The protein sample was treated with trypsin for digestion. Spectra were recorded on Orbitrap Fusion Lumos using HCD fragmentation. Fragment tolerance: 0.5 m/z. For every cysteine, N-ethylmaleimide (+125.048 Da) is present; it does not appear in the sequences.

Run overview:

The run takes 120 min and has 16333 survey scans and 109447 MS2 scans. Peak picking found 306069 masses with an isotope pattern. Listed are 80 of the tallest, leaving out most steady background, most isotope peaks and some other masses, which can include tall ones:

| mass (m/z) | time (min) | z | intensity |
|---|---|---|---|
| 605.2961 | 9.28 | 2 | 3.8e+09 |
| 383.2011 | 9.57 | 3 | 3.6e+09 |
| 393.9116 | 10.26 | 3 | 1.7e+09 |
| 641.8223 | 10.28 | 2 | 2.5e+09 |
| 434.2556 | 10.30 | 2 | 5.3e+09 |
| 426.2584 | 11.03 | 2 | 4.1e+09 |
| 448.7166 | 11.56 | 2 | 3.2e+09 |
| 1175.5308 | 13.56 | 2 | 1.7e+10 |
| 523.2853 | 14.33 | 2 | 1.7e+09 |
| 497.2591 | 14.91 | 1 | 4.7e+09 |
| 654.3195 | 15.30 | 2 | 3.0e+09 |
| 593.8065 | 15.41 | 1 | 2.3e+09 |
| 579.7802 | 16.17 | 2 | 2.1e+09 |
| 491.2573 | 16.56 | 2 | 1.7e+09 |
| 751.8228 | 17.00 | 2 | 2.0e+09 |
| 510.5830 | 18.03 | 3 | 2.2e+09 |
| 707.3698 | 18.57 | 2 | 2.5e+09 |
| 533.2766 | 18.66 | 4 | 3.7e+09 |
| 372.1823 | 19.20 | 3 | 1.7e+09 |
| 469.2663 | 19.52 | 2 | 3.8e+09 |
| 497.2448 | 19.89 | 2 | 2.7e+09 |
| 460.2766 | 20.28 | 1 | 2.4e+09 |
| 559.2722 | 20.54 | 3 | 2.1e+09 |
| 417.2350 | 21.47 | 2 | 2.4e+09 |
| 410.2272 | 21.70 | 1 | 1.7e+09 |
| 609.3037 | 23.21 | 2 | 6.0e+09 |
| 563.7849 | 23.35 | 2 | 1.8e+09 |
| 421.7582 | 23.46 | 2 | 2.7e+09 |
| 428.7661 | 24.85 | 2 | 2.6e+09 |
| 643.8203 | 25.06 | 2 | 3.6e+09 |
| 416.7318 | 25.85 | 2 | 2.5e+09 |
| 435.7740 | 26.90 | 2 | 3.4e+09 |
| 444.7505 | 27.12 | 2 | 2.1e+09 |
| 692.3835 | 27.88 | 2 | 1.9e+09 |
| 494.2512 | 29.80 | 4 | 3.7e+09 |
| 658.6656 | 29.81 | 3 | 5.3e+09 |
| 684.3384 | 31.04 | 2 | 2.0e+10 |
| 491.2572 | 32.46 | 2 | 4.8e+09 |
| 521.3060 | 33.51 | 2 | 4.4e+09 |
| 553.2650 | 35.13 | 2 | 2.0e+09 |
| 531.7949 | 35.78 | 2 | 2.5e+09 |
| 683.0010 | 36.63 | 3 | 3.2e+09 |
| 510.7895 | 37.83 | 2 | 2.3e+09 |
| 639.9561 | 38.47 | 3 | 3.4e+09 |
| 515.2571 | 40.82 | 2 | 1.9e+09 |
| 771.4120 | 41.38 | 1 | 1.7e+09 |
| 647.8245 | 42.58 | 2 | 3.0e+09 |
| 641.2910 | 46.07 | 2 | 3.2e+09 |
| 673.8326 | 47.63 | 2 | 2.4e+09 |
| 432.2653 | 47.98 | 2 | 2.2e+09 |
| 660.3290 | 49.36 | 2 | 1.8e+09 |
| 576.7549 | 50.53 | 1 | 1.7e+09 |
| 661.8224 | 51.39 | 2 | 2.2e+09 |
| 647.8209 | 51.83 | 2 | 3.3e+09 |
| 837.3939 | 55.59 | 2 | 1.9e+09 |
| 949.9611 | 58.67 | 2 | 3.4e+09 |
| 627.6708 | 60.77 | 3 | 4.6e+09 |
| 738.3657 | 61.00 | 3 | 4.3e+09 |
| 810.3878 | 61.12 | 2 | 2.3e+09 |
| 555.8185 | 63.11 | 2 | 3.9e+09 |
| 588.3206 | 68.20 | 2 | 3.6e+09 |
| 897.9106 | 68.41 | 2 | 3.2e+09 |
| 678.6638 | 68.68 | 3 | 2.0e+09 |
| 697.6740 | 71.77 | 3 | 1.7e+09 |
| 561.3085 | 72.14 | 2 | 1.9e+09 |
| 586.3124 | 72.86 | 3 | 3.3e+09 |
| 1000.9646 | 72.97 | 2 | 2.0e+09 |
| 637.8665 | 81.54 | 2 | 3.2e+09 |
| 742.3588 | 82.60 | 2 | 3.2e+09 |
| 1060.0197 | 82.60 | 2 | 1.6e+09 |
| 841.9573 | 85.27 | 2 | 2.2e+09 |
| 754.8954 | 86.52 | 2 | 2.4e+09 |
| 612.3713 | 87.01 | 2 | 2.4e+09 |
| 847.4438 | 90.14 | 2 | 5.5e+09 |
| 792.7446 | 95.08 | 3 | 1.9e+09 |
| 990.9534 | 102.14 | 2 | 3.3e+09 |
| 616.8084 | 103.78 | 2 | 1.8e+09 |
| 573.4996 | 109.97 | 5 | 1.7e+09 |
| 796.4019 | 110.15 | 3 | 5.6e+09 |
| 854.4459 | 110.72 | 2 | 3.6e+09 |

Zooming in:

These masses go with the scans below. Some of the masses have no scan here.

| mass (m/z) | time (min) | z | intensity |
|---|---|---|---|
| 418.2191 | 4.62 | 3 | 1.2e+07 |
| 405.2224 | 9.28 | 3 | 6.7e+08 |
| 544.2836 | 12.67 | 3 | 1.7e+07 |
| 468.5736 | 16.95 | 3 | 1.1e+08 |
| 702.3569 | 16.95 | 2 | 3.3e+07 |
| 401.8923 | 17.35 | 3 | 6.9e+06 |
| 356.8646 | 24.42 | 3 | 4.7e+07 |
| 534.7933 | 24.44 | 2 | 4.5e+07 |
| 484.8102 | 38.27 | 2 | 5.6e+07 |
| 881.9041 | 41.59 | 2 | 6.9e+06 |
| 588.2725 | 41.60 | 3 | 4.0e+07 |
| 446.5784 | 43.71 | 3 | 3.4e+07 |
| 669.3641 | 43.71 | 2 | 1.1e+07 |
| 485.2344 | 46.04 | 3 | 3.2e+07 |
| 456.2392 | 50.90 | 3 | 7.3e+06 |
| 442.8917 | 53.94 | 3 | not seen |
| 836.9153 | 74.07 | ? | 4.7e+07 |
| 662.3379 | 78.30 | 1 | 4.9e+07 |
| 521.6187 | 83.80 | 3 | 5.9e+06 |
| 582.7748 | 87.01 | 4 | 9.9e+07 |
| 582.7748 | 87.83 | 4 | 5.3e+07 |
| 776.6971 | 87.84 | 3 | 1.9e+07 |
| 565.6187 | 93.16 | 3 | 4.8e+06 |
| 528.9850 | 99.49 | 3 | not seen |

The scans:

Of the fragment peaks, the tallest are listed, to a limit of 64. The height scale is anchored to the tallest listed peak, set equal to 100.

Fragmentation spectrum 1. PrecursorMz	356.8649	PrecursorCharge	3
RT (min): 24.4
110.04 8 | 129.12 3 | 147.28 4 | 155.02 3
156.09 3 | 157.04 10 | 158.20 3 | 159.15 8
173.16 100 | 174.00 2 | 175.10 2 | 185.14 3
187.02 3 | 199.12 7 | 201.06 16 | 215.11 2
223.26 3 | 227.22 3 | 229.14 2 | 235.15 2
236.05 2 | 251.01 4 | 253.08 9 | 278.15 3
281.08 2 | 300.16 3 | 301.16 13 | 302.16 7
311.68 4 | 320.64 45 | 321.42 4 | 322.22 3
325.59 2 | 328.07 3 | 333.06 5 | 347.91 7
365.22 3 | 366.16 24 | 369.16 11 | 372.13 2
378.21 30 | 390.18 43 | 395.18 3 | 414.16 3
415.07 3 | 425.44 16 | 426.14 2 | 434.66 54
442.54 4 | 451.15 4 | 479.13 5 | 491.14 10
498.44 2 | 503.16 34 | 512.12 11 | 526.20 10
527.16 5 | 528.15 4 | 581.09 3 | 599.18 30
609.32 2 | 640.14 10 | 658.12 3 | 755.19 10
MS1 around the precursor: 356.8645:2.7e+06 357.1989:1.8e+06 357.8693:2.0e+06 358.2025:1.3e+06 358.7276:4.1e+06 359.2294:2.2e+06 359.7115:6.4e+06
Possible peptides: {"SLIDHLGTGR": "confident, 98%"}
Marked peaks:
110.04 8 (imm H) | 129.12 3 (?) | 147.28 4 (?) | 155.02 3 (?)
156.09 3 (?) | 157.04 10 (y1-H2O) | 158.20 3 (?) | 159.15 8 (?)
173.16 100 (a2) | 174.00 2 (?) | 175.10 2 (y1) | 185.14 3 (?)
187.02 3 (?) | 199.12 7 (?) | 201.06 16 (b2) | 215.11 2 (?)
223.26 3 (?) | 227.22 3 (?) | 229.14 2 (?) | 235.15 2 (?)
236.05 2 (?) | 251.01 4 (?) | 253.08 9 (?) | 278.15 3 (?)
281.08 2 (?) | 300.16 3 (?) | 301.16 13 (?) | 302.16 7 (?)
311.68 4 (?) | 320.64 45 (y6++) | 321.42 4 (?) | 322.22 3 (?)
325.59 2 (?) | 328.07 3 (?) | 333.06 5 (y3) | 347.91 7 (?)
365.22 3 (?) | 366.16 24 (?) | 369.16 11 (b7++ or y7-H2O++) | 372.13 2 (y4-H2O)
378.21 30 (y7++) | 390.18 43 (y4) | 395.18 3 (?) | 414.16 3 (?)
415.07 3 (?) | 425.44 16 (?) | 426.14 2 (?) | 434.66 54 (y8++)
442.54 4 (?) | 451.15 4 (?) | 479.13 5 (?) | 491.14 10 (y9++)
498.44 2 (?) | 503.16 34 (y5) | 512.12 11 (?) | 526.20 10 (?)
527.16 5 (?) | 528.15 4 (?) | 581.09 3 (?) | 599.18 30 (?)
609.32 2 (?) | 640.14 10 (y6) | 658.12 3 (?) | 755.19 10 (y7)

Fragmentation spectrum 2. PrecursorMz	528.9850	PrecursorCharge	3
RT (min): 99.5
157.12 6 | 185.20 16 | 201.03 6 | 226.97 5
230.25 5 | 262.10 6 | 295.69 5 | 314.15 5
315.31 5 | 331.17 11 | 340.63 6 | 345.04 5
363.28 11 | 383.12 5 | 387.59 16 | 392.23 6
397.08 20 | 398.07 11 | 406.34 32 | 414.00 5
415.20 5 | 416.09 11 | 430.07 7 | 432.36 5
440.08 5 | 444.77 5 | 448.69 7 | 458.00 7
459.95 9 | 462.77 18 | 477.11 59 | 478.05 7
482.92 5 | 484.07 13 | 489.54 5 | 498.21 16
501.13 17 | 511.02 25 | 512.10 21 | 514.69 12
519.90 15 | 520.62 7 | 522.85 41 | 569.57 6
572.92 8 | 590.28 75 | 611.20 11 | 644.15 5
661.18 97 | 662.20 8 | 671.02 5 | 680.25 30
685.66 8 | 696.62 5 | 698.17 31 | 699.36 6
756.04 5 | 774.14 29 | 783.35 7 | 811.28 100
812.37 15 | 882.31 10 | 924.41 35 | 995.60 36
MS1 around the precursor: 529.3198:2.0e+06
Possible peptides: {"IRDLISLLALNTSR": "confident, 99%"}
Marked peaks:
157.12 6 (?) | 185.20 16 (?) | 201.03 6 (?) | 226.97 5 (?)
230.25 5 (?) | 262.10 6 (y2) | 295.69 5 (y5++) | 314.15 5 (?)
315.31 5 (?) | 331.17 11 (y6++) | 340.63 6 (?) | 345.04 5 (y3-H2O)
363.28 11 (y3) | 383.12 5 (?) | 387.59 16 (y7++) | 392.23 6 (?)
397.08 20 (b7-H2O++) | 398.07 11 (?) | 406.34 32 (b7++) | 414.00 5 (?)
415.20 5 (?) | 416.09 11 (?) | 430.07 7 (?) | 432.36 5 (?)
440.08 5 (?) | 444.77 5 (?) | 448.69 7 (?) | 458.00 7 (?)
459.95 9 (y4-NH3) | 462.77 18 (b8++) | 477.11 59 (y4) | 478.05 7 (y4 isotope)
482.92 5 (?) | 484.07 13 (?) | 489.54 5 (?) | 498.21 16 (b4 or b9++)
501.13 17 (?) | 511.02 25 (?) | 512.10 21 (?) | 514.69 12 (?)
519.90 15 (?) | 520.62 7 (?) | 522.85 41 (p-H2O+++) | 569.57 6 (?)
572.92 8 (?) | 590.28 75 (y5) | 611.20 11 (b5) | 644.15 5 (y6-NH3)
661.18 97 (y6) | 662.20 8 (?) | 671.02 5 (?) | 680.25 30 (b6-H2O)
685.66 8 (?) | 696.62 5 (?) | 698.17 31 (b6) | 699.36 6 (b6 isotope)
756.04 5 (?) | 774.14 29 (y7) | 783.35 7 (?) | 811.28 100 (b7)
812.37 15 (b7 isotope) | 882.31 10 (?) | 924.41 35 (b8) | 995.60 36 (b9)

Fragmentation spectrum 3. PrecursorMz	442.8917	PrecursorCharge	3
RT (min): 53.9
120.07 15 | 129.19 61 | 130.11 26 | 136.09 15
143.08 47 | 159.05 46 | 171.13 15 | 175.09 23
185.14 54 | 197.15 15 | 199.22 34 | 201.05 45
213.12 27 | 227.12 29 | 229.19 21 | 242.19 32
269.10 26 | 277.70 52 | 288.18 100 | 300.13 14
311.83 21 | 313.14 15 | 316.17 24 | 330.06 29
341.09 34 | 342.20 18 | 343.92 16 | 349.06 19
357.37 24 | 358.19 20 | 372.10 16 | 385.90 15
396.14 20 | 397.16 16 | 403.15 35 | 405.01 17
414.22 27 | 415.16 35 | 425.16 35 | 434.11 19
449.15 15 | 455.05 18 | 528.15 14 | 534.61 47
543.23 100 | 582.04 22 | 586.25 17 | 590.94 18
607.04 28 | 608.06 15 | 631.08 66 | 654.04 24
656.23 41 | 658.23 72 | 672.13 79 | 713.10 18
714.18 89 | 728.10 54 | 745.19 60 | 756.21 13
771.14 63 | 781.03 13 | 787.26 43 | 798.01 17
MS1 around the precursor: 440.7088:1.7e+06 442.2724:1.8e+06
Possible peptides: {"KLPGWNCDIR": "probable, 95%"}
Marked peaks:
120.07 15 (?) | 129.19 61 (?) | 130.11 26 (?) | 136.09 15 (?)
143.08 47 (?) | 159.05 46 (imm W) | 171.13 15 (?) | 175.09 23 (y1)
185.14 54 (?) | 197.15 15 (?) | 199.22 34 (?) | 201.05 45 (?)
213.12 27 (?) | 227.12 29 (?) | 229.19 21 (?) | 242.19 32 (b2)
269.10 26 (?) | 277.70 52 (?) | 288.18 100 (y2) | 300.13 14 (?)
311.83 21 (?) | 313.14 15 (?) | 316.17 24 (y4++) | 330.06 29 (?)
341.09 34 (?) | 342.20 18 (?) | 343.92 16 (?) | 349.06 19 (?)
357.37 24 (?) | 358.19 20 (?) | 372.10 16 (?) | 385.90 15 (?)
396.14 20 (b4) | 397.16 16 (?) | 403.15 35 (y3) | 405.01 17 (?)
414.22 27 (?) | 415.16 35 (?) | 425.16 35 (?) | 434.11 19 (?)
449.15 15 (?) | 455.05 18 (?) | 528.15 14 (?) | 534.61 47 (?)
543.23 100 (y8++) | 582.04 22 (?) | 586.25 17 (?) | 590.94 18 (?)
607.04 28 (?) | 608.06 15 (?) | 631.08 66 (y4) | 654.04 24 (?)
656.23 41 (?) | 658.23 72 (?) | 672.13 79 (?) | 713.10 18 (?)
714.18 89 (?) | 728.10 54 (?) | 745.19 60 (y5) | 756.21 13 (?)
771.14 63 (?) | 781.03 13 (?) | 787.26 43 (?) | 798.01 17 (?)

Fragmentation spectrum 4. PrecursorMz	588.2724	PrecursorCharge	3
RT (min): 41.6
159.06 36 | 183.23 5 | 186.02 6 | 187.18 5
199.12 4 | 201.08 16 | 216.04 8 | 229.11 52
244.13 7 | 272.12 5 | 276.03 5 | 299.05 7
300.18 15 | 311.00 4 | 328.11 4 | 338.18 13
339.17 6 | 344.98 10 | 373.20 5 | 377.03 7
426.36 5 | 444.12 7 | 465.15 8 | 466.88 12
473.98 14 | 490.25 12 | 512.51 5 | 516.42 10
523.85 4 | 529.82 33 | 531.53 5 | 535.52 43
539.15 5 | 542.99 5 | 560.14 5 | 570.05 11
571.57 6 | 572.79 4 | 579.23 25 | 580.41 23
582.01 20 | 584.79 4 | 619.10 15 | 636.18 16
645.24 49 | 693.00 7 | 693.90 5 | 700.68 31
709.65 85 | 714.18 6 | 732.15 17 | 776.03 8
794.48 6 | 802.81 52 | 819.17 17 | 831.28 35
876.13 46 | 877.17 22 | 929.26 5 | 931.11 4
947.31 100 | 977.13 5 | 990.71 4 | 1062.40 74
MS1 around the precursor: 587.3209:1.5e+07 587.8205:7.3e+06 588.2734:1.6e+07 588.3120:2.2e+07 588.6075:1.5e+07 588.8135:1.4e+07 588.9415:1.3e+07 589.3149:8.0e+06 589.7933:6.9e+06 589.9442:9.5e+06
Possible peptides: {"TGWEEENSHLIEYR": "confident, 99%"}
Marked peaks:
159.06 36 (?) | 183.23 5 (?) | 186.02 6 (?) | 187.18 5 (?)
199.12 4 (?) | 201.08 16 (?) | 216.04 8 (?) | 229.11 52 (?)
244.13 7 (?) | 272.12 5 (?) | 276.03 5 (?) | 299.05 7 (?)
300.18 15 (?) | 311.00 4 (?) | 328.11 4 (?) | 338.18 13 (y2)
339.17 6 (?) | 344.98 10 (b3) | 373.20 5 (?) | 377.03 7 (?)
426.36 5 (?) | 444.12 7 (?) | 465.15 8 (?) | 466.88 12 (b8++ or y3)
473.98 14 (b4 or y11+++) | 490.25 12 (?) | 512.51 5 (?) | 516.42 10 (y8++)
523.85 4 (?) | 529.82 33 (?) | 531.53 5 (?) | 535.52 43 (b9++ or y12+++)
539.15 5 (?) | 542.99 5 (?) | 560.14 5 (?) | 570.05 11 (?)
571.57 6 (?) | 572.79 4 (?) | 579.23 25 (?) | 580.41 23 (?)
582.01 20 (?) | 584.79 4 (?) | 619.10 15 (?) | 636.18 16 (y10-H2O++)
645.24 49 (y10++) | 693.00 7 (?) | 693.90 5 (?) | 700.68 31 (?)
709.65 85 (y11++) | 714.18 6 (b6-H2O) | 732.15 17 (b6) | 776.03 8 (?)
794.48 6 (?) | 802.81 52 (y12++) | 819.17 17 (?) | 831.28 35 (y13++)
876.13 46 (?) | 877.17 22 (?) | 929.26 5 (?) | 931.11 4 (?)
947.31 100 (?) | 977.13 5 (?) | 990.71 4 (?) | 1062.40 74 (?)

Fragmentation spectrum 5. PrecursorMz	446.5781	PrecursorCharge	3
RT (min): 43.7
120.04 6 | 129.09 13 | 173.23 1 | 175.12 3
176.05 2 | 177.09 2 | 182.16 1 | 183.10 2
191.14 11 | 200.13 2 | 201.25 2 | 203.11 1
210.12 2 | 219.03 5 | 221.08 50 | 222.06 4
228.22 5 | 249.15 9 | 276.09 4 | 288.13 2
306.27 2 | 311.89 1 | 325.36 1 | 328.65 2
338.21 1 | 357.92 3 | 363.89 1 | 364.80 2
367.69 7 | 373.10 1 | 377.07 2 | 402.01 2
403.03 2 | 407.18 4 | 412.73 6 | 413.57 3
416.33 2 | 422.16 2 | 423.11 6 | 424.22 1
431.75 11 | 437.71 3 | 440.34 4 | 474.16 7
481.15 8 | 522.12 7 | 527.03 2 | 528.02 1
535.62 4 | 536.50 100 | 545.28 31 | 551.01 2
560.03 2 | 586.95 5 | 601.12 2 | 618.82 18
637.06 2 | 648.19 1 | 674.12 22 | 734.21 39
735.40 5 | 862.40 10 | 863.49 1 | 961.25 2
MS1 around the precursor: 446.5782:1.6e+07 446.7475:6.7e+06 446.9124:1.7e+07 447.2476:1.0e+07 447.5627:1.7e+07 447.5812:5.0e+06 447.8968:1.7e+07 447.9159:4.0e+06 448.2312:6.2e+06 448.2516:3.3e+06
Possible peptides: {"TFQVKPDVFTR": "confident, 99%"}
Marked peaks:
120.04 6 (imm F) | 129.09 13 (?) | 173.23 1 (?) | 175.12 3 (y1)
176.05 2 (?) | 177.09 2 (?) | 182.16 1 (?) | 183.10 2 (?)
191.14 11 (?) | 200.13 2 (?) | 201.25 2 (?) | 203.11 1 (?)
210.12 2 (?) | 219.03 5 (?) | 221.08 50 (a2) | 222.06 4 (?)
228.22 5 (?) | 249.15 9 (b2) | 276.09 4 (y2) | 288.13 2 (?)
306.27 2 (?) | 311.89 1 (?) | 325.36 1 (?) | 328.65 2 (?)
338.21 1 (?) | 357.92 3 (?) | 363.89 1 (?) | 364.80 2 (?)
367.69 7 (y6++) | 373.10 1 (?) | 377.07 2 (b3) | 402.01 2 (?)
403.03 2 (?) | 407.18 4 (?) | 412.73 6 (?) | 413.57 3 (?)
416.33 2 (?) | 422.16 2 (?) | 423.11 6 (y3) | 424.22 1 (y3 isotope)
431.75 11 (y7++) | 437.71 3 (?) | 440.34 4 (?) | 474.16 7 (?)
481.15 8 (y8++) | 522.12 7 (y4) | 527.03 2 (?) | 528.02 1 (?)
535.62 4 (?) | 536.50 100 (y9-H2O++) | 545.28 31 (y9++) | 551.01 2 (?)
560.03 2 (?) | 586.95 5 (?) | 601.12 2 (?) | 618.82 18 (y10++)
637.06 2 (?) | 648.19 1 (?) | 674.12 22 (?) | 734.21 39 (y6)
735.40 5 (y6 isotope) | 862.40 10 (y7) | 863.49 1 (y7 isotope) | 961.25 2 (?)

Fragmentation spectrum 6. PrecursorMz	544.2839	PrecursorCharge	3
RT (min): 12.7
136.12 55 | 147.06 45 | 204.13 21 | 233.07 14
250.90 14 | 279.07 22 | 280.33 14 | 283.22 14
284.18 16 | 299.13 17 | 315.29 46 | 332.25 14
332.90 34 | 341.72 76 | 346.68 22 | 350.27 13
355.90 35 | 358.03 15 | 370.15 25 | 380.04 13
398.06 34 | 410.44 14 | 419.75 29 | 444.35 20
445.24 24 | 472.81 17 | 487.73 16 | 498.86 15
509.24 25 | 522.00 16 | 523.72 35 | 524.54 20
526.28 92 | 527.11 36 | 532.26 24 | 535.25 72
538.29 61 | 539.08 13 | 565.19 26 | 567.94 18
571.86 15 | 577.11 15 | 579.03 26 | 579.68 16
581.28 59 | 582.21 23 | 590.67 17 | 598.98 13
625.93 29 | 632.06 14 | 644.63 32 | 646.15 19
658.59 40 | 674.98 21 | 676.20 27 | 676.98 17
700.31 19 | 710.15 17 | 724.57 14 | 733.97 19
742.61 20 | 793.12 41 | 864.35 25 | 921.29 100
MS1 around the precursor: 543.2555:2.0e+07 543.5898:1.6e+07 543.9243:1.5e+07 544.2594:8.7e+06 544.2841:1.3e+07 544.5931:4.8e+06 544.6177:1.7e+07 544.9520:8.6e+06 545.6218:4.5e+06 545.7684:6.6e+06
Possible peptides: {"ARKPGSIGACSYPAK": "confident, 99%"}
Marked peaks:
136.12 55 (imm Y) | 147.06 45 (y1) | 204.13 21 (?) | 233.07 14 (?)
250.90 14 (?) | 279.07 22 (?) | 280.33 14 (?) | 283.22 14 (y5++)
284.18 16 (?) | 299.13 17 (b6++) | 315.29 46 (y3) | 332.25 14 (?)
332.90 34 (?) | 341.72 76 (?) | 346.68 22 (?) | 350.27 13 (?)
355.90 35 (b7++) | 358.03 15 (?) | 370.15 25 (?) | 380.04 13 (?)
398.06 34 (?) | 410.44 14 (?) | 419.75 29 (b9++) | 444.35 20 (?)
445.24 24 (?) | 472.81 17 (?) | 487.73 16 (?) | 498.86 15 (?)
509.24 25 (?) | 522.00 16 (?) | 523.72 35 (?) | 524.54 20 (?)
526.28 92 (?) | 527.11 36 (?) | 532.26 24 (?) | 535.25 72 (?)
538.29 61 (p-H2O+++) | 539.08 13 (?) | 565.19 26 (y5) | 567.94 18 (?)
571.86 15 (?) | 577.11 15 (b11++) | 579.03 26 (?) | 579.68 16 (?)
581.28 59 (?) | 582.21 23 (?) | 590.67 17 (?) | 598.98 13 (?)
625.93 29 (?) | 632.06 14 (?) | 644.63 32 (?) | 646.15 19 (?)
658.59 40 (b12++) | 674.98 21 (?) | 676.20 27 (?) | 676.98 17 (?)
700.31 19 (?) | 710.15 17 (b7) | 724.57 14 (?) | 733.97 19 (?)
742.61 20 (?) | 793.12 41 (y6) | 864.35 25 (y7) | 921.29 100 (y8)

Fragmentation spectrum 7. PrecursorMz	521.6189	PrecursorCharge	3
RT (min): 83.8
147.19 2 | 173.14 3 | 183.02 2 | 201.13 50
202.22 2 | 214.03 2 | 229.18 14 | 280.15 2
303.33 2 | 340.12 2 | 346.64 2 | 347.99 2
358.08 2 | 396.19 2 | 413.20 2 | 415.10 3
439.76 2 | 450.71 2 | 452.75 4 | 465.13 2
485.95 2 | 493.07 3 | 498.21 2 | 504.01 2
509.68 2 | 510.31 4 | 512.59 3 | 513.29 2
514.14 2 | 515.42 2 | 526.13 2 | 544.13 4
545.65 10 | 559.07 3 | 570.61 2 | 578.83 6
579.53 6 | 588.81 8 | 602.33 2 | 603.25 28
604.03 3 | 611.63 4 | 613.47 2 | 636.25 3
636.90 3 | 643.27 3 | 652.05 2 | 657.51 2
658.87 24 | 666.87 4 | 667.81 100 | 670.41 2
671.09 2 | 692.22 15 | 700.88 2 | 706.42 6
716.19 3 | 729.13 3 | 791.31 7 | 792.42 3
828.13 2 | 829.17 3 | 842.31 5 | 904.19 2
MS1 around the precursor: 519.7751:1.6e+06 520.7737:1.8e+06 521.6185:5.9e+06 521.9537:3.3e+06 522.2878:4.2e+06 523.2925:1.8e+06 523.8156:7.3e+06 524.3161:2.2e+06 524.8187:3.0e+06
Possible peptides: {"DLEDADLVIYLRK": "confident, 99%"}
Marked peaks:
147.19 2 (?) | 173.14 3 (?) | 183.02 2 (?) | 201.13 50 (a2)
202.22 2 (?) | 214.03 2 (?) | 229.18 14 (b2) | 280.15 2 (?)
303.33 2 (?) | 340.12 2 (?) | 346.64 2 (?) | 347.99 2 (?)
358.08 2 (?) | 396.19 2 (?) | 413.20 2 (?) | 415.10 3 (?)
439.76 2 (?) | 450.71 2 (?) | 452.75 4 (y7++) | 465.13 2 (?)
485.95 2 (?) | 493.07 3 (?) | 498.21 2 (?) | 504.01 2 (?)
509.68 2 (?) | 510.31 4 (y8++) | 512.59 3 (?) | 513.29 2 (?)
514.14 2 (?) | 515.42 2 (?) | 526.13 2 (?) | 544.13 4 (b5)
545.65 10 (y9++) | 559.07 3 (?) | 570.61 2 (?) | 578.83 6 (?)
579.53 6 (?) | 588.81 8 (?) | 602.33 2 (?) | 603.25 28 (y10++)
604.03 3 (?) | 611.63 4 (?) | 613.47 2 (?) | 636.25 3 (?)
636.90 3 (?) | 643.27 3 (?) | 652.05 2 (?) | 657.51 2 (?)
658.87 24 (y11-H2O++ or b6) | 666.87 4 (?) | 667.81 100 (y11++) | 670.41 2 (?)
671.09 2 (?) | 692.22 15 (y5) | 700.88 2 (?) | 706.42 6 (?)
716.19 3 (?) | 729.13 3 (?) | 791.31 7 (y6) | 792.42 3 (y6 isotope)
828.13 2 (?) | 829.17 3 (?) | 842.31 5 (?) | 904.19 2 (?)

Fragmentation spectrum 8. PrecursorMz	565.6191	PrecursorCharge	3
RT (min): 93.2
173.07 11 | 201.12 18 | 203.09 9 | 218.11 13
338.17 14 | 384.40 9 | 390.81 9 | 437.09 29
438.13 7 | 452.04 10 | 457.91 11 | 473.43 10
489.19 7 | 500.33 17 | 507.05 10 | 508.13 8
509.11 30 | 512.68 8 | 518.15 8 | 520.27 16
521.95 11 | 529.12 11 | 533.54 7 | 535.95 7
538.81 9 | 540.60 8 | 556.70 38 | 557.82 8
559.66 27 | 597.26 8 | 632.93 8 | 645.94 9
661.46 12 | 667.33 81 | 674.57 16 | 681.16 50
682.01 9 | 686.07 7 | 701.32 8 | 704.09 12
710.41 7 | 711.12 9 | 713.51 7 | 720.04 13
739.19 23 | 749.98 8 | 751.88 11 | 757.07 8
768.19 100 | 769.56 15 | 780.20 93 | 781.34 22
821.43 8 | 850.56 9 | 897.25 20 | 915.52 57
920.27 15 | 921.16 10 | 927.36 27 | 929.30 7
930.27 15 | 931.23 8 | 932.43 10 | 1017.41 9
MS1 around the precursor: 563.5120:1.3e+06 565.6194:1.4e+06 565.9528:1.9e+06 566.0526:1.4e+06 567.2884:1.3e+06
Possible peptides: {"KYDLFLFSDEVYR": "confident, 99%"}
Marked peaks:
173.07 11 (?) | 201.12 18 (?) | 203.09 9 (?) | 218.11 13 (?)
338.17 14 (y2) | 384.40 9 (?) | 390.81 9 (b6++) | 437.09 29 (y3)
438.13 7 (y3 isotope) | 452.04 10 (?) | 457.91 11 (?) | 473.43 10 (?)
489.19 7 (?) | 500.33 17 (?) | 507.05 10 (?) | 508.13 8 (?)
509.11 30 (?) | 512.68 8 (?) | 518.15 8 (?) | 520.27 16 (b4)
521.95 11 (?) | 529.12 11 (?) | 533.54 7 (?) | 535.95 7 (?)
538.81 9 (?) | 540.60 8 (?) | 556.70 38 (b9-H2O++ or b9-NH3++) | 557.82 8 (?)
559.66 27 (p-H2O+++) | 597.26 8 (?) | 632.93 8 (?) | 645.94 9 (?)
661.46 12 (?) | 667.33 81 (b5) | 674.57 16 (?) | 681.16 50 (y5)
682.01 9 (y5 isotope) | 686.07 7 (?) | 701.32 8 (?) | 704.09 12 (?)
710.41 7 (?) | 711.12 9 (?) | 713.51 7 (?) | 720.04 13 (?)
739.19 23 (?) | 749.98 8 (?) | 751.88 11 (b12-H2O++) | 757.07 8 (?)
768.19 100 (y6) | 769.56 15 (?) | 780.20 93 (b6) | 781.34 22 (b6 isotope)
821.43 8 (?) | 850.56 9 (?) | 897.25 20 (?) | 915.52 57 (y7)
920.27 15 (?) | 921.16 10 (?) | 927.36 27 (b7) | 929.30 7 (?)
930.27 15 (?) | 931.23 8 (?) | 932.43 10 (?) | 1017.41 9 (?)

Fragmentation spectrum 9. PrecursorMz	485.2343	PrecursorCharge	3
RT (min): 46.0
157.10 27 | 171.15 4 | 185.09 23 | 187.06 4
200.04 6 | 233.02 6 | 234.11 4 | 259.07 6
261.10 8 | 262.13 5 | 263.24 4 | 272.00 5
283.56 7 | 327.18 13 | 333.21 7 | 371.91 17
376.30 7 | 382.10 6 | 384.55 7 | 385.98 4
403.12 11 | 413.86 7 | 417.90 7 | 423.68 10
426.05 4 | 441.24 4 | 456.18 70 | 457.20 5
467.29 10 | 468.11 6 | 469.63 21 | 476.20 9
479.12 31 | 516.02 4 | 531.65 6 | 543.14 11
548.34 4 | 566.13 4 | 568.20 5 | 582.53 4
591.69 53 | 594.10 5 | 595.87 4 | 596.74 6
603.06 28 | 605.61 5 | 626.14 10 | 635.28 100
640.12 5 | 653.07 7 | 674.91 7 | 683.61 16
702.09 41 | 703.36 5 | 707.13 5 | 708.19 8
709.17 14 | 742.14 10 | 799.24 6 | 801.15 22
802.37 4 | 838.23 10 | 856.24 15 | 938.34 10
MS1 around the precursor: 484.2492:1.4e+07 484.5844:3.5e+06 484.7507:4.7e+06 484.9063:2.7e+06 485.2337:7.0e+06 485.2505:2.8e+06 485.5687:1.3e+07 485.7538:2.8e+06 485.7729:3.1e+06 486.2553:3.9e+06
Possible peptides: {"SPSPFHVVAECR": "confident, 99%"}
Marked peaks:
157.10 27 (a2 or y1-H2O) | 171.15 4 (?) | 185.09 23 (b2 or b4++) | 187.06 4 (?)
200.04 6 (?) | 233.02 6 (?) | 234.11 4 (?) | 259.07 6 (?)
261.10 8 (?) | 262.13 5 (?) | 263.24 4 (?) | 272.00 5 (b3)
283.56 7 (?) | 327.18 13 (b6++) | 333.21 7 (?) | 371.91 17 (?)
376.30 7 (?) | 382.10 6 (?) | 384.55 7 (?) | 385.98 4 (y2-NH3)
403.12 11 (y2) | 413.86 7 (?) | 417.90 7 (?) | 423.68 10 (?)
426.05 4 (b8++) | 441.24 4 (?) | 456.18 70 (y11+++) | 457.20 5 (?)
467.29 10 (?) | 468.11 6 (?) | 469.63 21 (y7++) | 476.20 9 (?)
479.12 31 (p-H2O+++) | 516.02 4 (b5) | 531.65 6 (?) | 543.14 11 (y8++)
548.34 4 (?) | 566.13 4 (?) | 568.20 5 (?) | 582.53 4 (?)
591.69 53 (y9++) | 594.10 5 (?) | 595.87 4 (?) | 596.74 6 (?)
603.06 28 (y4) | 605.61 5 (?) | 626.14 10 (y10-H2O++) | 635.28 100 (y10++)
640.12 5 (b11++) | 653.07 7 (b6) | 674.91 7 (?) | 683.61 16 (y11++)
702.09 41 (y5) | 703.36 5 (?) | 707.13 5 (?) | 708.19 8 (?)
709.17 14 (?) | 742.14 10 (?) | 799.24 6 (?) | 801.15 22 (y6)
802.37 4 (?) | 838.23 10 (?) | 856.24 15 (?) | 938.34 10 (y7)

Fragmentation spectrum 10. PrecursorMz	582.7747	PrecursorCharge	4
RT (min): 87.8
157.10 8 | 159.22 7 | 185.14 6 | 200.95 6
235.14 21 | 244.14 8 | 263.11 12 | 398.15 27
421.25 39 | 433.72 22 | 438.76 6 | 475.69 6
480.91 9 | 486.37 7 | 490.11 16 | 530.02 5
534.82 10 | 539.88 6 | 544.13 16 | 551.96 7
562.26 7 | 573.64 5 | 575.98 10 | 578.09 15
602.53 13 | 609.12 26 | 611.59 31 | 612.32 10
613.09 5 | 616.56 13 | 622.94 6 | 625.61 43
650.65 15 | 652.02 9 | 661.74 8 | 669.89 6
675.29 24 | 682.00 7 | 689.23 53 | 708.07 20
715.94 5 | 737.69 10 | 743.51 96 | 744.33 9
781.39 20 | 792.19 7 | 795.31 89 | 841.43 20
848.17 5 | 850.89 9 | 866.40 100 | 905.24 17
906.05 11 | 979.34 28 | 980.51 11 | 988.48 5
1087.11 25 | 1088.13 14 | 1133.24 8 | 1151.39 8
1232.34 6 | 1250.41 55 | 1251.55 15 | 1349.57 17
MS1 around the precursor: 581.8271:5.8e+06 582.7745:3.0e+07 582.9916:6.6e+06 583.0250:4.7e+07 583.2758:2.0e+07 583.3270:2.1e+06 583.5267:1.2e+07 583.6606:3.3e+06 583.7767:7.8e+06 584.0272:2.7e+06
Possible peptides: {"VYDLHGSCSYVLASVCHPK": "confident, 99%"}
Marked peaks:
157.10 8 (?) | 159.22 7 (?) | 185.14 6 (?) | 200.95 6 (?)
235.14 21 (a2) | 244.14 8 (y2) | 263.11 12 (b2) | 398.15 27 (y6++)
421.25 39 (?) | 433.72 22 (y7++) | 438.76 6 (?) | 475.69 6 (?)
480.91 9 (?) | 486.37 7 (?) | 490.11 16 (y8++) | 530.02 5 (?)
534.82 10 (?) | 539.88 6 (y9++) | 544.13 16 (b9++) | 551.96 7 (?)
562.26 7 (?) | 573.64 5 (?) | 575.98 10 (?) | 578.09 15 (?)
602.53 13 (?) | 609.12 26 (y4) | 611.59 31 (?) | 612.32 10 (y10-H2O++)
613.09 5 (?) | 616.56 13 (b10-H2O++) | 622.94 6 (?) | 625.61 43 (b10++)
650.65 15 (?) | 652.02 9 (?) | 661.74 8 (?) | 669.89 6 (?)
675.29 24 (b11++) | 682.00 7 (?) | 689.23 53 (y17+++) | 708.07 20 (y5)
715.94 5 (?) | 737.69 10 (?) | 743.51 96 (y18+++) | 744.33 9 (?)
781.39 20 (?) | 792.19 7 (?) | 795.31 89 (y6) | 841.43 20 (?)
848.17 5 (y7-H2O) | 850.89 9 (y14++) | 866.40 100 (y7) | 905.24 17 (?)
906.05 11 (?) | 979.34 28 (y8) | 980.51 11 (y8 isotope) | 988.48 5 (?)
1087.11 25 (b9) | 1088.13 14 (b9 isotope) | 1133.24 8 (?) | 1151.39 8 (?)
1232.34 6 (b10-H2O) | 1250.41 55 (b10) | 1251.55 15 (b10 isotope) | 1349.57 17 (b11)

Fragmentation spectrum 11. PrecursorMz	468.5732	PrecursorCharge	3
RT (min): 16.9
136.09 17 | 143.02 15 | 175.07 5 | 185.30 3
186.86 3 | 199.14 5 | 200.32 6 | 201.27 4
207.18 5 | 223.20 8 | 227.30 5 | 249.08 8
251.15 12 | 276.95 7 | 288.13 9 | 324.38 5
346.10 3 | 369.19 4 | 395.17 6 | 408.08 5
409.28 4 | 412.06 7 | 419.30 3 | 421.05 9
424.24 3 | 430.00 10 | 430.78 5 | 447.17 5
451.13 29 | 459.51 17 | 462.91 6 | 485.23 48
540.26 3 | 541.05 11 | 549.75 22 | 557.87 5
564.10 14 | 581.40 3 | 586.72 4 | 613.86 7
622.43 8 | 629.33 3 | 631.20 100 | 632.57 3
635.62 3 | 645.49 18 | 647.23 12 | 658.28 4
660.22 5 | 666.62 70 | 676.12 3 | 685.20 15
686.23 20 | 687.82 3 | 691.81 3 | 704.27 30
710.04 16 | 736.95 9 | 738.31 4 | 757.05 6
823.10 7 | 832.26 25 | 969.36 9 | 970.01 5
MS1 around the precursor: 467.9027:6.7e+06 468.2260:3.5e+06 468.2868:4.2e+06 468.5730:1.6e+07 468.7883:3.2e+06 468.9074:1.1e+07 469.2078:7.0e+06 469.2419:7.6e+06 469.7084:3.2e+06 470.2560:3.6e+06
Possible peptides: {"AAYEHQGPVYLR": "confident, 99%"}
Marked peaks:
136.09 17 (imm Y) | 143.02 15 (b2) | 175.07 5 (y1) | 185.30 3 (?)
186.86 3 (?) | 199.14 5 (?) | 200.32 6 (?) | 201.27 4 (?)
207.18 5 (?) | 223.20 8 (?) | 227.30 5 (?) | 249.08 8 (?)
251.15 12 (?) | 276.95 7 (?) | 288.13 9 (y2) | 324.38 5 (?)
346.10 3 (?) | 369.19 4 (?) | 395.17 6 (?) | 408.08 5 (?)
409.28 4 (?) | 412.06 7 (?) | 419.30 3 (?) | 421.05 9 (y10+++)
424.24 3 (?) | 430.00 10 (?) | 430.78 5 (?) | 447.17 5 (?)
451.13 29 (y3) | 459.51 17 (?) | 462.91 6 (?) | 485.23 48 (y8++)
540.26 3 (?) | 541.05 11 (?) | 549.75 22 (y9++ or b10-H2O++) | 557.87 5 (?)
564.10 14 (?) | 581.40 3 (?) | 586.72 4 (?) | 613.86 7 (?)
622.43 8 (?) | 629.33 3 (?) | 631.20 100 (y10++) | 632.57 3 (?)
635.62 3 (?) | 645.49 18 (?) | 647.23 12 (y5) | 658.28 4 (?)
660.22 5 (?) | 666.62 70 (y11++) | 676.12 3 (?) | 685.20 15 (?)
686.23 20 (?) | 687.82 3 (?) | 691.81 3 (?) | 704.27 30 (y6)
710.04 16 (?) | 736.95 9 (?) | 738.31 4 (?) | 757.05 6 (?)
823.10 7 (?) | 832.26 25 (y7) | 969.36 9 (y8) | 970.01 5 (?)

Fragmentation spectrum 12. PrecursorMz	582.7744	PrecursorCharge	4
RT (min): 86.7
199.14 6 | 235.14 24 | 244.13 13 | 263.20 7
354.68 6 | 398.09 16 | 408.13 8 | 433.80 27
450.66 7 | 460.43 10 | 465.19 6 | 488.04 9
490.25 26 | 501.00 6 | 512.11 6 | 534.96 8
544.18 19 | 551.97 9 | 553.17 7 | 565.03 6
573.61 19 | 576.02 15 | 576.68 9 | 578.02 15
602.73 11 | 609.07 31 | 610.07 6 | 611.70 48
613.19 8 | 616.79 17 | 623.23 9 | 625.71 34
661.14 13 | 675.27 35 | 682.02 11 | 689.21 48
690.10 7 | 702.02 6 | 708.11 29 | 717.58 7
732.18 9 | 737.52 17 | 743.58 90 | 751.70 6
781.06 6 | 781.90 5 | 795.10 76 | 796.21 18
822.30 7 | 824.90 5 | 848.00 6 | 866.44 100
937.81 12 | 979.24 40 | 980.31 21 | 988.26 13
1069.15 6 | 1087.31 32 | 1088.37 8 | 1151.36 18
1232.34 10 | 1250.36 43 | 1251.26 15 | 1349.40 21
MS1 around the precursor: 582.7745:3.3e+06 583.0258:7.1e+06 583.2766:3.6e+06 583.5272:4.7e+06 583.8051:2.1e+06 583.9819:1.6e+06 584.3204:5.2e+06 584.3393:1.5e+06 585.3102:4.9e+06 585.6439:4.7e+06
The same precursor as scan 10. Recurring here: scan 10's y6, y6++, y7, y7++, y8, y8++, y17+++ and y18+++.
Possible peptides: {"VYDLHGSCSYVLASVCHPK": "confident, 99%"}
Marked peaks:
199.14 6 (?) | 235.14 24 (?) | 244.13 13 (y2) | 263.20 7 (b2)
354.68 6 (?) | 398.09 16 (y6++) | 408.13 8 (?) | 433.80 27 (y7++)
450.66 7 (?) | 460.43 10 (?) | 465.19 6 (?) | 488.04 9 (?)
490.25 26 (y8++) | 501.00 6 (?) | 512.11 6 (?) | 534.96 8 (b9-H2O++)
544.18 19 (b9++) | 551.97 9 (?) | 553.17 7 (?) | 565.03 6 (?)
573.61 19 (?) | 576.02 15 (?) | 576.68 9 (?) | 578.02 15 (?)
602.73 11 (?) | 609.07 31 (y4) | 610.07 6 (?) | 611.70 48 (?)
613.19 8 (?) | 616.79 17 (b10-H2O++) | 623.23 9 (?) | 625.71 34 (b10++)
661.14 13 (?) | 675.27 35 (b11++) | 682.02 11 (?) | 689.21 48 (y17+++)
690.10 7 (?) | 702.02 6 (?) | 708.11 29 (y5) | 717.58 7 (?)
732.18 9 (b12++) | 737.52 17 (?) | 743.58 90 (y18+++) | 751.70 6 (?)
781.06 6 (?) | 781.90 5 (?) | 795.10 76 (y6) | 796.21 18 (y6 isotope)
822.30 7 (y13++) | 824.90 5 (?) | 848.00 6 (?) | 866.44 100 (y7)
937.81 12 (?) | 979.24 40 (y8) | 980.31 21 (y8 isotope) | 988.26 13 (?)
1069.15 6 (?) | 1087.31 32 (b9) | 1088.37 8 (b9 isotope) | 1151.36 18 (?)
1232.34 10 (b10-H2O) | 1250.36 43 (b10) | 1251.26 15 (b10 isotope) | 1349.40 21 (b11)

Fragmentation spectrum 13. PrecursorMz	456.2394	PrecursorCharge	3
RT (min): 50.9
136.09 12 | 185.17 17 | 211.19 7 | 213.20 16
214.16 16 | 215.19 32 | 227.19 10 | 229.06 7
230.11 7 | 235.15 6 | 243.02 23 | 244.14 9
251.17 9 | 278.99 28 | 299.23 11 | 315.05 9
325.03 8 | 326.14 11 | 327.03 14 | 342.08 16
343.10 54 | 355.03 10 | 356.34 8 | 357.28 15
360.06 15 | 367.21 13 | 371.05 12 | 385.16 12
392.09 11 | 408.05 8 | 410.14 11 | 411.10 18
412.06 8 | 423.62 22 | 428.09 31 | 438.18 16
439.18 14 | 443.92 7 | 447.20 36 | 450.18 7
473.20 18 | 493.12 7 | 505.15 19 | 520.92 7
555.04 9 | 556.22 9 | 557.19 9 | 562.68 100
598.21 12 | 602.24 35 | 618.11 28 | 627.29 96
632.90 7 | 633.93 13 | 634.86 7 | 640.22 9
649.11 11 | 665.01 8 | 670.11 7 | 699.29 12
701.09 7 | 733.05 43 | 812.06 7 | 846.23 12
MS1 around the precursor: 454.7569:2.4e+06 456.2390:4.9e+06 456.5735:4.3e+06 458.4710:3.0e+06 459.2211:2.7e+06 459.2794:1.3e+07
Possible peptides: {"LEDYIMEIGRK": "confident, 99%"}
Marked peaks:
136.09 12 (imm Y) | 185.17 17 (?) | 211.19 7 (?) | 213.20 16 (?)
214.16 16 (?) | 215.19 32 (?) | 227.19 10 (?) | 229.06 7 (?)
230.11 7 (?) | 235.15 6 (?) | 243.02 23 (b2) | 244.14 9 (?)
251.17 9 (?) | 278.99 28 (?) | 299.23 11 (?) | 315.05 9 (?)
325.03 8 (?) | 326.14 11 (?) | 327.03 14 (?) | 342.08 16 (y3-H2O)
343.10 54 (y3-NH3) | 355.03 10 (?) | 356.34 8 (?) | 357.28 15 (?)
360.06 15 (y3) | 367.21 13 (y6++) | 371.05 12 (?) | 385.16 12 (?)
392.09 11 (?) | 408.05 8 (?) | 410.14 11 (?) | 411.10 18 (?)
412.06 8 (?) | 423.62 22 (y7++) | 428.09 31 (?) | 438.18 16 (?)
439.18 14 (?) | 443.92 7 (?) | 447.20 36 (?) | 450.18 7 (p-H2O+++)
473.20 18 (y4) | 493.12 7 (a4) | 505.15 19 (y8++) | 520.92 7 (?)
555.04 9 (?) | 556.22 9 (?) | 557.19 9 (?) | 562.68 100 (y9++)
598.21 12 (?) | 602.24 35 (y5) | 618.11 28 (?) | 627.29 96 (y10++)
632.90 7 (?) | 633.93 13 (?) | 634.86 7 (?) | 640.22 9 (?)
649.11 11 (?) | 665.01 8 (?) | 670.11 7 (?) | 699.29 12 (?)
701.09 7 (?) | 733.05 43 (?) | 812.06 7 (?) | 846.23 12 (?)

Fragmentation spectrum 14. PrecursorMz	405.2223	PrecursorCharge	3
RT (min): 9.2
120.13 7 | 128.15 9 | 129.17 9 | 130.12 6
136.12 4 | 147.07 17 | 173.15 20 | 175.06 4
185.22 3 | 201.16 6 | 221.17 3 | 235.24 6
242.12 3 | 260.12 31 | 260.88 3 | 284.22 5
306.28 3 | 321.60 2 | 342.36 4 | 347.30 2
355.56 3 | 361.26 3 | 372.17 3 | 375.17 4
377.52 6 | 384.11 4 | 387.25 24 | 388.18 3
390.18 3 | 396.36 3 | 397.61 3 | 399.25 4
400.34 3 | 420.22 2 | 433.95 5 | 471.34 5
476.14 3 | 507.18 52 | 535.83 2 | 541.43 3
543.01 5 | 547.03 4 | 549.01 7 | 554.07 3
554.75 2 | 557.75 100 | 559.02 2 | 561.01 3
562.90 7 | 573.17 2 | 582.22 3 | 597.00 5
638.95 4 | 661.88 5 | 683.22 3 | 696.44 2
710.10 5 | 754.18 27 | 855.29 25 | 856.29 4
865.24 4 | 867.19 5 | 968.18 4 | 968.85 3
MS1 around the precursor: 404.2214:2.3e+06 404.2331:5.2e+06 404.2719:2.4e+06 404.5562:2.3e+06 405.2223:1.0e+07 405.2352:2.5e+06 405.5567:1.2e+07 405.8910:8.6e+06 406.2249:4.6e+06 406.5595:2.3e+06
Possible peptides: {"VTAERNPADLK": "confident, 99%"}
Marked peaks:
120.13 7 (?) | 128.15 9 (?) | 129.17 9 (?) | 130.12 6 (?)
136.12 4 (?) | 147.07 17 (y1) | 173.15 20 (a2) | 175.06 4 (?)
185.22 3 (?) | 201.16 6 (b2) | 221.17 3 (?) | 235.24 6 (?)
242.12 3 (?) | 260.12 31 (y2) | 260.88 3 (?) | 284.22 5 (?)
306.28 3 (?) | 321.60 2 (?) | 342.36 4 (?) | 347.30 2 (?)
355.56 3 (?) | 361.26 3 (?) | 372.17 3 (?) | 375.17 4 (y3)
377.52 6 (?) | 384.11 4 (?) | 387.25 24 (?) | 388.18 3 (?)
390.18 3 (?) | 396.36 3 (?) | 397.61 3 (?) | 399.25 4 (?)
400.34 3 (?) | 420.22 2 (b8++) | 433.95 5 (?) | 471.34 5 (?)
476.14 3 (?) | 507.18 52 (y9++) | 535.83 2 (?) | 541.43 3 (?)
543.01 5 (?) | 547.03 4 (?) | 549.01 7 (?) | 554.07 3 (?)
554.75 2 (?) | 557.75 100 (y10++) | 559.02 2 (?) | 561.01 3 (?)
562.90 7 (?) | 573.17 2 (?) | 582.22 3 (?) | 597.00 5 (?)
638.95 4 (?) | 661.88 5 (?) | 683.22 3 (?) | 696.44 2 (?)
710.10 5 (?) | 754.18 27 (?) | 855.29 25 (?) | 856.29 4 (?)
865.24 4 (?) | 867.19 5 (?) | 968.18 4 (?) | 968.85 3 (?)

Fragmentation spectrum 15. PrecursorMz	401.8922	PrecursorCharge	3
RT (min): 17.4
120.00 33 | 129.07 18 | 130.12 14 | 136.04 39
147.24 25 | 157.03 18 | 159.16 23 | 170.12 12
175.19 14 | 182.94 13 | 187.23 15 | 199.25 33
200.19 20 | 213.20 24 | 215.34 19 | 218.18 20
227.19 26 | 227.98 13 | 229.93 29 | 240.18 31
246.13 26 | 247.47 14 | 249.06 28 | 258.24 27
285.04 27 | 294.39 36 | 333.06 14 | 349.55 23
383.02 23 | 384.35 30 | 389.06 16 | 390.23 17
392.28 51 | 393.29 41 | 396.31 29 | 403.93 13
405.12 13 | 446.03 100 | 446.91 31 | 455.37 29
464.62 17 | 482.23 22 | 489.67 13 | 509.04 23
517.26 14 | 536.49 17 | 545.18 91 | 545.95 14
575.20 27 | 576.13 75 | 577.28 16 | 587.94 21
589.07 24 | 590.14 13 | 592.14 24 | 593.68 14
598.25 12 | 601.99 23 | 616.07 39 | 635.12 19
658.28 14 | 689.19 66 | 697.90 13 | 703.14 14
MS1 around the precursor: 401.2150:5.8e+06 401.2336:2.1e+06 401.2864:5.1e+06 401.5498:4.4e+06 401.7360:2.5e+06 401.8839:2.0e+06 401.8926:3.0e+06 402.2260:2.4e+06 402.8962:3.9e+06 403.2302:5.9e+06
Possible peptides: {"RHFQELVFK": "confident, 98%"}
Marked peaks:
120.00 33 (imm F) | 129.07 18 (?) | 130.12 14 (?) | 136.04 39 (?)
147.24 25 (y1) | 157.03 18 (?) | 159.16 23 (?) | 170.12 12 (?)
175.19 14 (?) | 182.94 13 (?) | 187.23 15 (?) | 199.25 33 (?)
200.19 20 (?) | 213.20 24 (?) | 215.34 19 (?) | 218.18 20 (?)
227.19 26 (?) | 227.98 13 (?) | 229.93 29 (?) | 240.18 31 (?)
246.13 26 (?) | 247.47 14 (?) | 249.06 28 (?) | 258.24 27 (?)
285.04 27 (?) | 294.39 36 (y2 or b2) | 333.06 14 (?) | 349.55 23 (?)
383.02 23 (?) | 384.35 30 (?) | 389.06 16 (?) | 390.23 17 (?)
392.28 51 (?) | 393.29 41 (?) | 396.31 29 (p-H2O+++) | 403.93 13 (?)
405.12 13 (?) | 446.03 100 (?) | 446.91 31 (?) | 455.37 29 (?)
464.62 17 (?) | 482.23 22 (?) | 489.67 13 (?) | 509.04 23 (?)
517.26 14 (?) | 536.49 17 (?) | 545.18 91 (?) | 545.95 14 (?)
575.20 27 (?) | 576.13 75 (?) | 577.28 16 (?) | 587.94 21 (?)
589.07 24 (?) | 590.14 13 (?) | 592.14 24 (?) | 593.68 14 (?)
598.25 12 (?) | 601.99 23 (?) | 616.07 39 (?) | 635.12 19 (?)
658.28 14 (?) | 689.19 66 (?) | 697.90 13 (?) | 703.14 14 (?)

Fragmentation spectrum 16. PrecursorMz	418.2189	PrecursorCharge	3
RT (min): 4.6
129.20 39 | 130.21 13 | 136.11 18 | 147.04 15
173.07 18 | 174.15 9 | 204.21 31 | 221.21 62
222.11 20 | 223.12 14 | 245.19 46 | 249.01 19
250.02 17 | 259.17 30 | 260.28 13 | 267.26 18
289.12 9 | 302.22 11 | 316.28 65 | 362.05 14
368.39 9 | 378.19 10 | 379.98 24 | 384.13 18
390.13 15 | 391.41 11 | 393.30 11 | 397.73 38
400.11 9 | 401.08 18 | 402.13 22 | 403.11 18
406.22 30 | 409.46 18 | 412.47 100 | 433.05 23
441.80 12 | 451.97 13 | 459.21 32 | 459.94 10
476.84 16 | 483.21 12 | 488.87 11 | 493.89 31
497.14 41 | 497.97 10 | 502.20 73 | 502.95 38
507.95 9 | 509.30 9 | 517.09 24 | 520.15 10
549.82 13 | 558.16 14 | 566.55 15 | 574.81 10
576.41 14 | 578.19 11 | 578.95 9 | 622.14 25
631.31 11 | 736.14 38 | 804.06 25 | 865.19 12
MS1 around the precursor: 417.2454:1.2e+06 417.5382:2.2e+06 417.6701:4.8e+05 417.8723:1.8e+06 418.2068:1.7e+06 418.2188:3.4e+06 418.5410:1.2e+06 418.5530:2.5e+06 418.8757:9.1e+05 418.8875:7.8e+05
Possible peptides: {"HEIHNYAQIK": "confident, 99%"}
Marked peaks:
129.20 39 (?) | 130.21 13 (?) | 136.11 18 (?) | 147.04 15 (y1)
173.07 18 (?) | 174.15 9 (?) | 204.21 31 (?) | 221.21 62 (?)
222.11 20 (?) | 223.12 14 (?) | 245.19 46 (?) | 249.01 19 (?)
250.02 17 (?) | 259.17 30 (b4++) | 260.28 13 (?) | 267.26 18 (?)
289.12 9 (?) | 302.22 11 (?) | 316.28 65 (b5++) | 362.05 14 (b3-H2O)
368.39 9 (?) | 378.19 10 (?) | 379.98 24 (b3) | 384.13 18 (?)
390.13 15 (?) | 391.41 11 (?) | 393.30 11 (?) | 397.73 38 (b6++)
400.11 9 (?) | 401.08 18 (?) | 402.13 22 (?) | 403.11 18 (?)
406.22 30 (?) | 409.46 18 (?) | 412.47 100 (?) | 433.05 23 (b7++)
441.80 12 (?) | 451.97 13 (?) | 459.21 32 (y4) | 459.94 10 (?)
476.84 16 (?) | 483.21 12 (?) | 488.87 11 (?) | 493.89 31 (y8++)
497.14 41 (b8++) | 497.97 10 (?) | 502.20 73 (?) | 502.95 38 (?)
507.95 9 (?) | 509.30 9 (?) | 517.09 24 (b4) | 520.15 10 (?)
549.82 13 (?) | 558.16 14 (y9++) | 566.55 15 (?) | 574.81 10 (?)
576.41 14 (?) | 578.19 11 (?) | 578.95 9 (?) | 622.14 25 (y5)
631.31 11 (?) | 736.14 38 (y6) | 804.06 25 (?) | 865.19 12 (b7)

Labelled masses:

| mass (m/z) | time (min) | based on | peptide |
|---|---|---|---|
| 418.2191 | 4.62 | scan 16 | HEIHNYAQIK |
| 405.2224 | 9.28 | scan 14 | VTAERNPADLK |
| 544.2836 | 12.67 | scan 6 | ARKPGSIGACSYPAK |
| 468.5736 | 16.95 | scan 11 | AAYEHQGPVYLR |
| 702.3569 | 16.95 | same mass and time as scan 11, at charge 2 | AAYEHQGPVYLR |
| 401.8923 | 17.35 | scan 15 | RHFQELVFK |
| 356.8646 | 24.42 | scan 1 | SLIDHLGTGR |
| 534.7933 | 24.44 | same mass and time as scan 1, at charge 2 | SLIDHLGTGR |
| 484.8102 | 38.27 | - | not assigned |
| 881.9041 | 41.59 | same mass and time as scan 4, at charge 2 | TGWEEENSHLIEYR |
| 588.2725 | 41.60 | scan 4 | TGWEEENSHLIEYR |
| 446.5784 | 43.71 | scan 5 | TFQVKPDVFTR |
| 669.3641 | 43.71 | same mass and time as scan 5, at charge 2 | TFQVKPDVFTR |
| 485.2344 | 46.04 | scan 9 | SPSPFHVVAECR |
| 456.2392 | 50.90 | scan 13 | LEDYIMEIGRK |
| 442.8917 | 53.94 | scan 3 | KLPGWNCDIR |
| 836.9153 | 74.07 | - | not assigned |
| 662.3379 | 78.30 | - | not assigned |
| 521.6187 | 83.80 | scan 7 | DLEDADLVIYLRK |
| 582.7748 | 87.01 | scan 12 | VYDLHGSCSYVLASVCHPK |
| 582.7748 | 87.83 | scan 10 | VYDLHGSCSYVLASVCHPK |
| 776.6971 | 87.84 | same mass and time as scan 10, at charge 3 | VYDLHGSCSYVLASVCHPK |
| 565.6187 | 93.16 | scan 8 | KYDLFLFSDEVYR |
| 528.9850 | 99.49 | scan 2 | IRDLISLLALNTSR |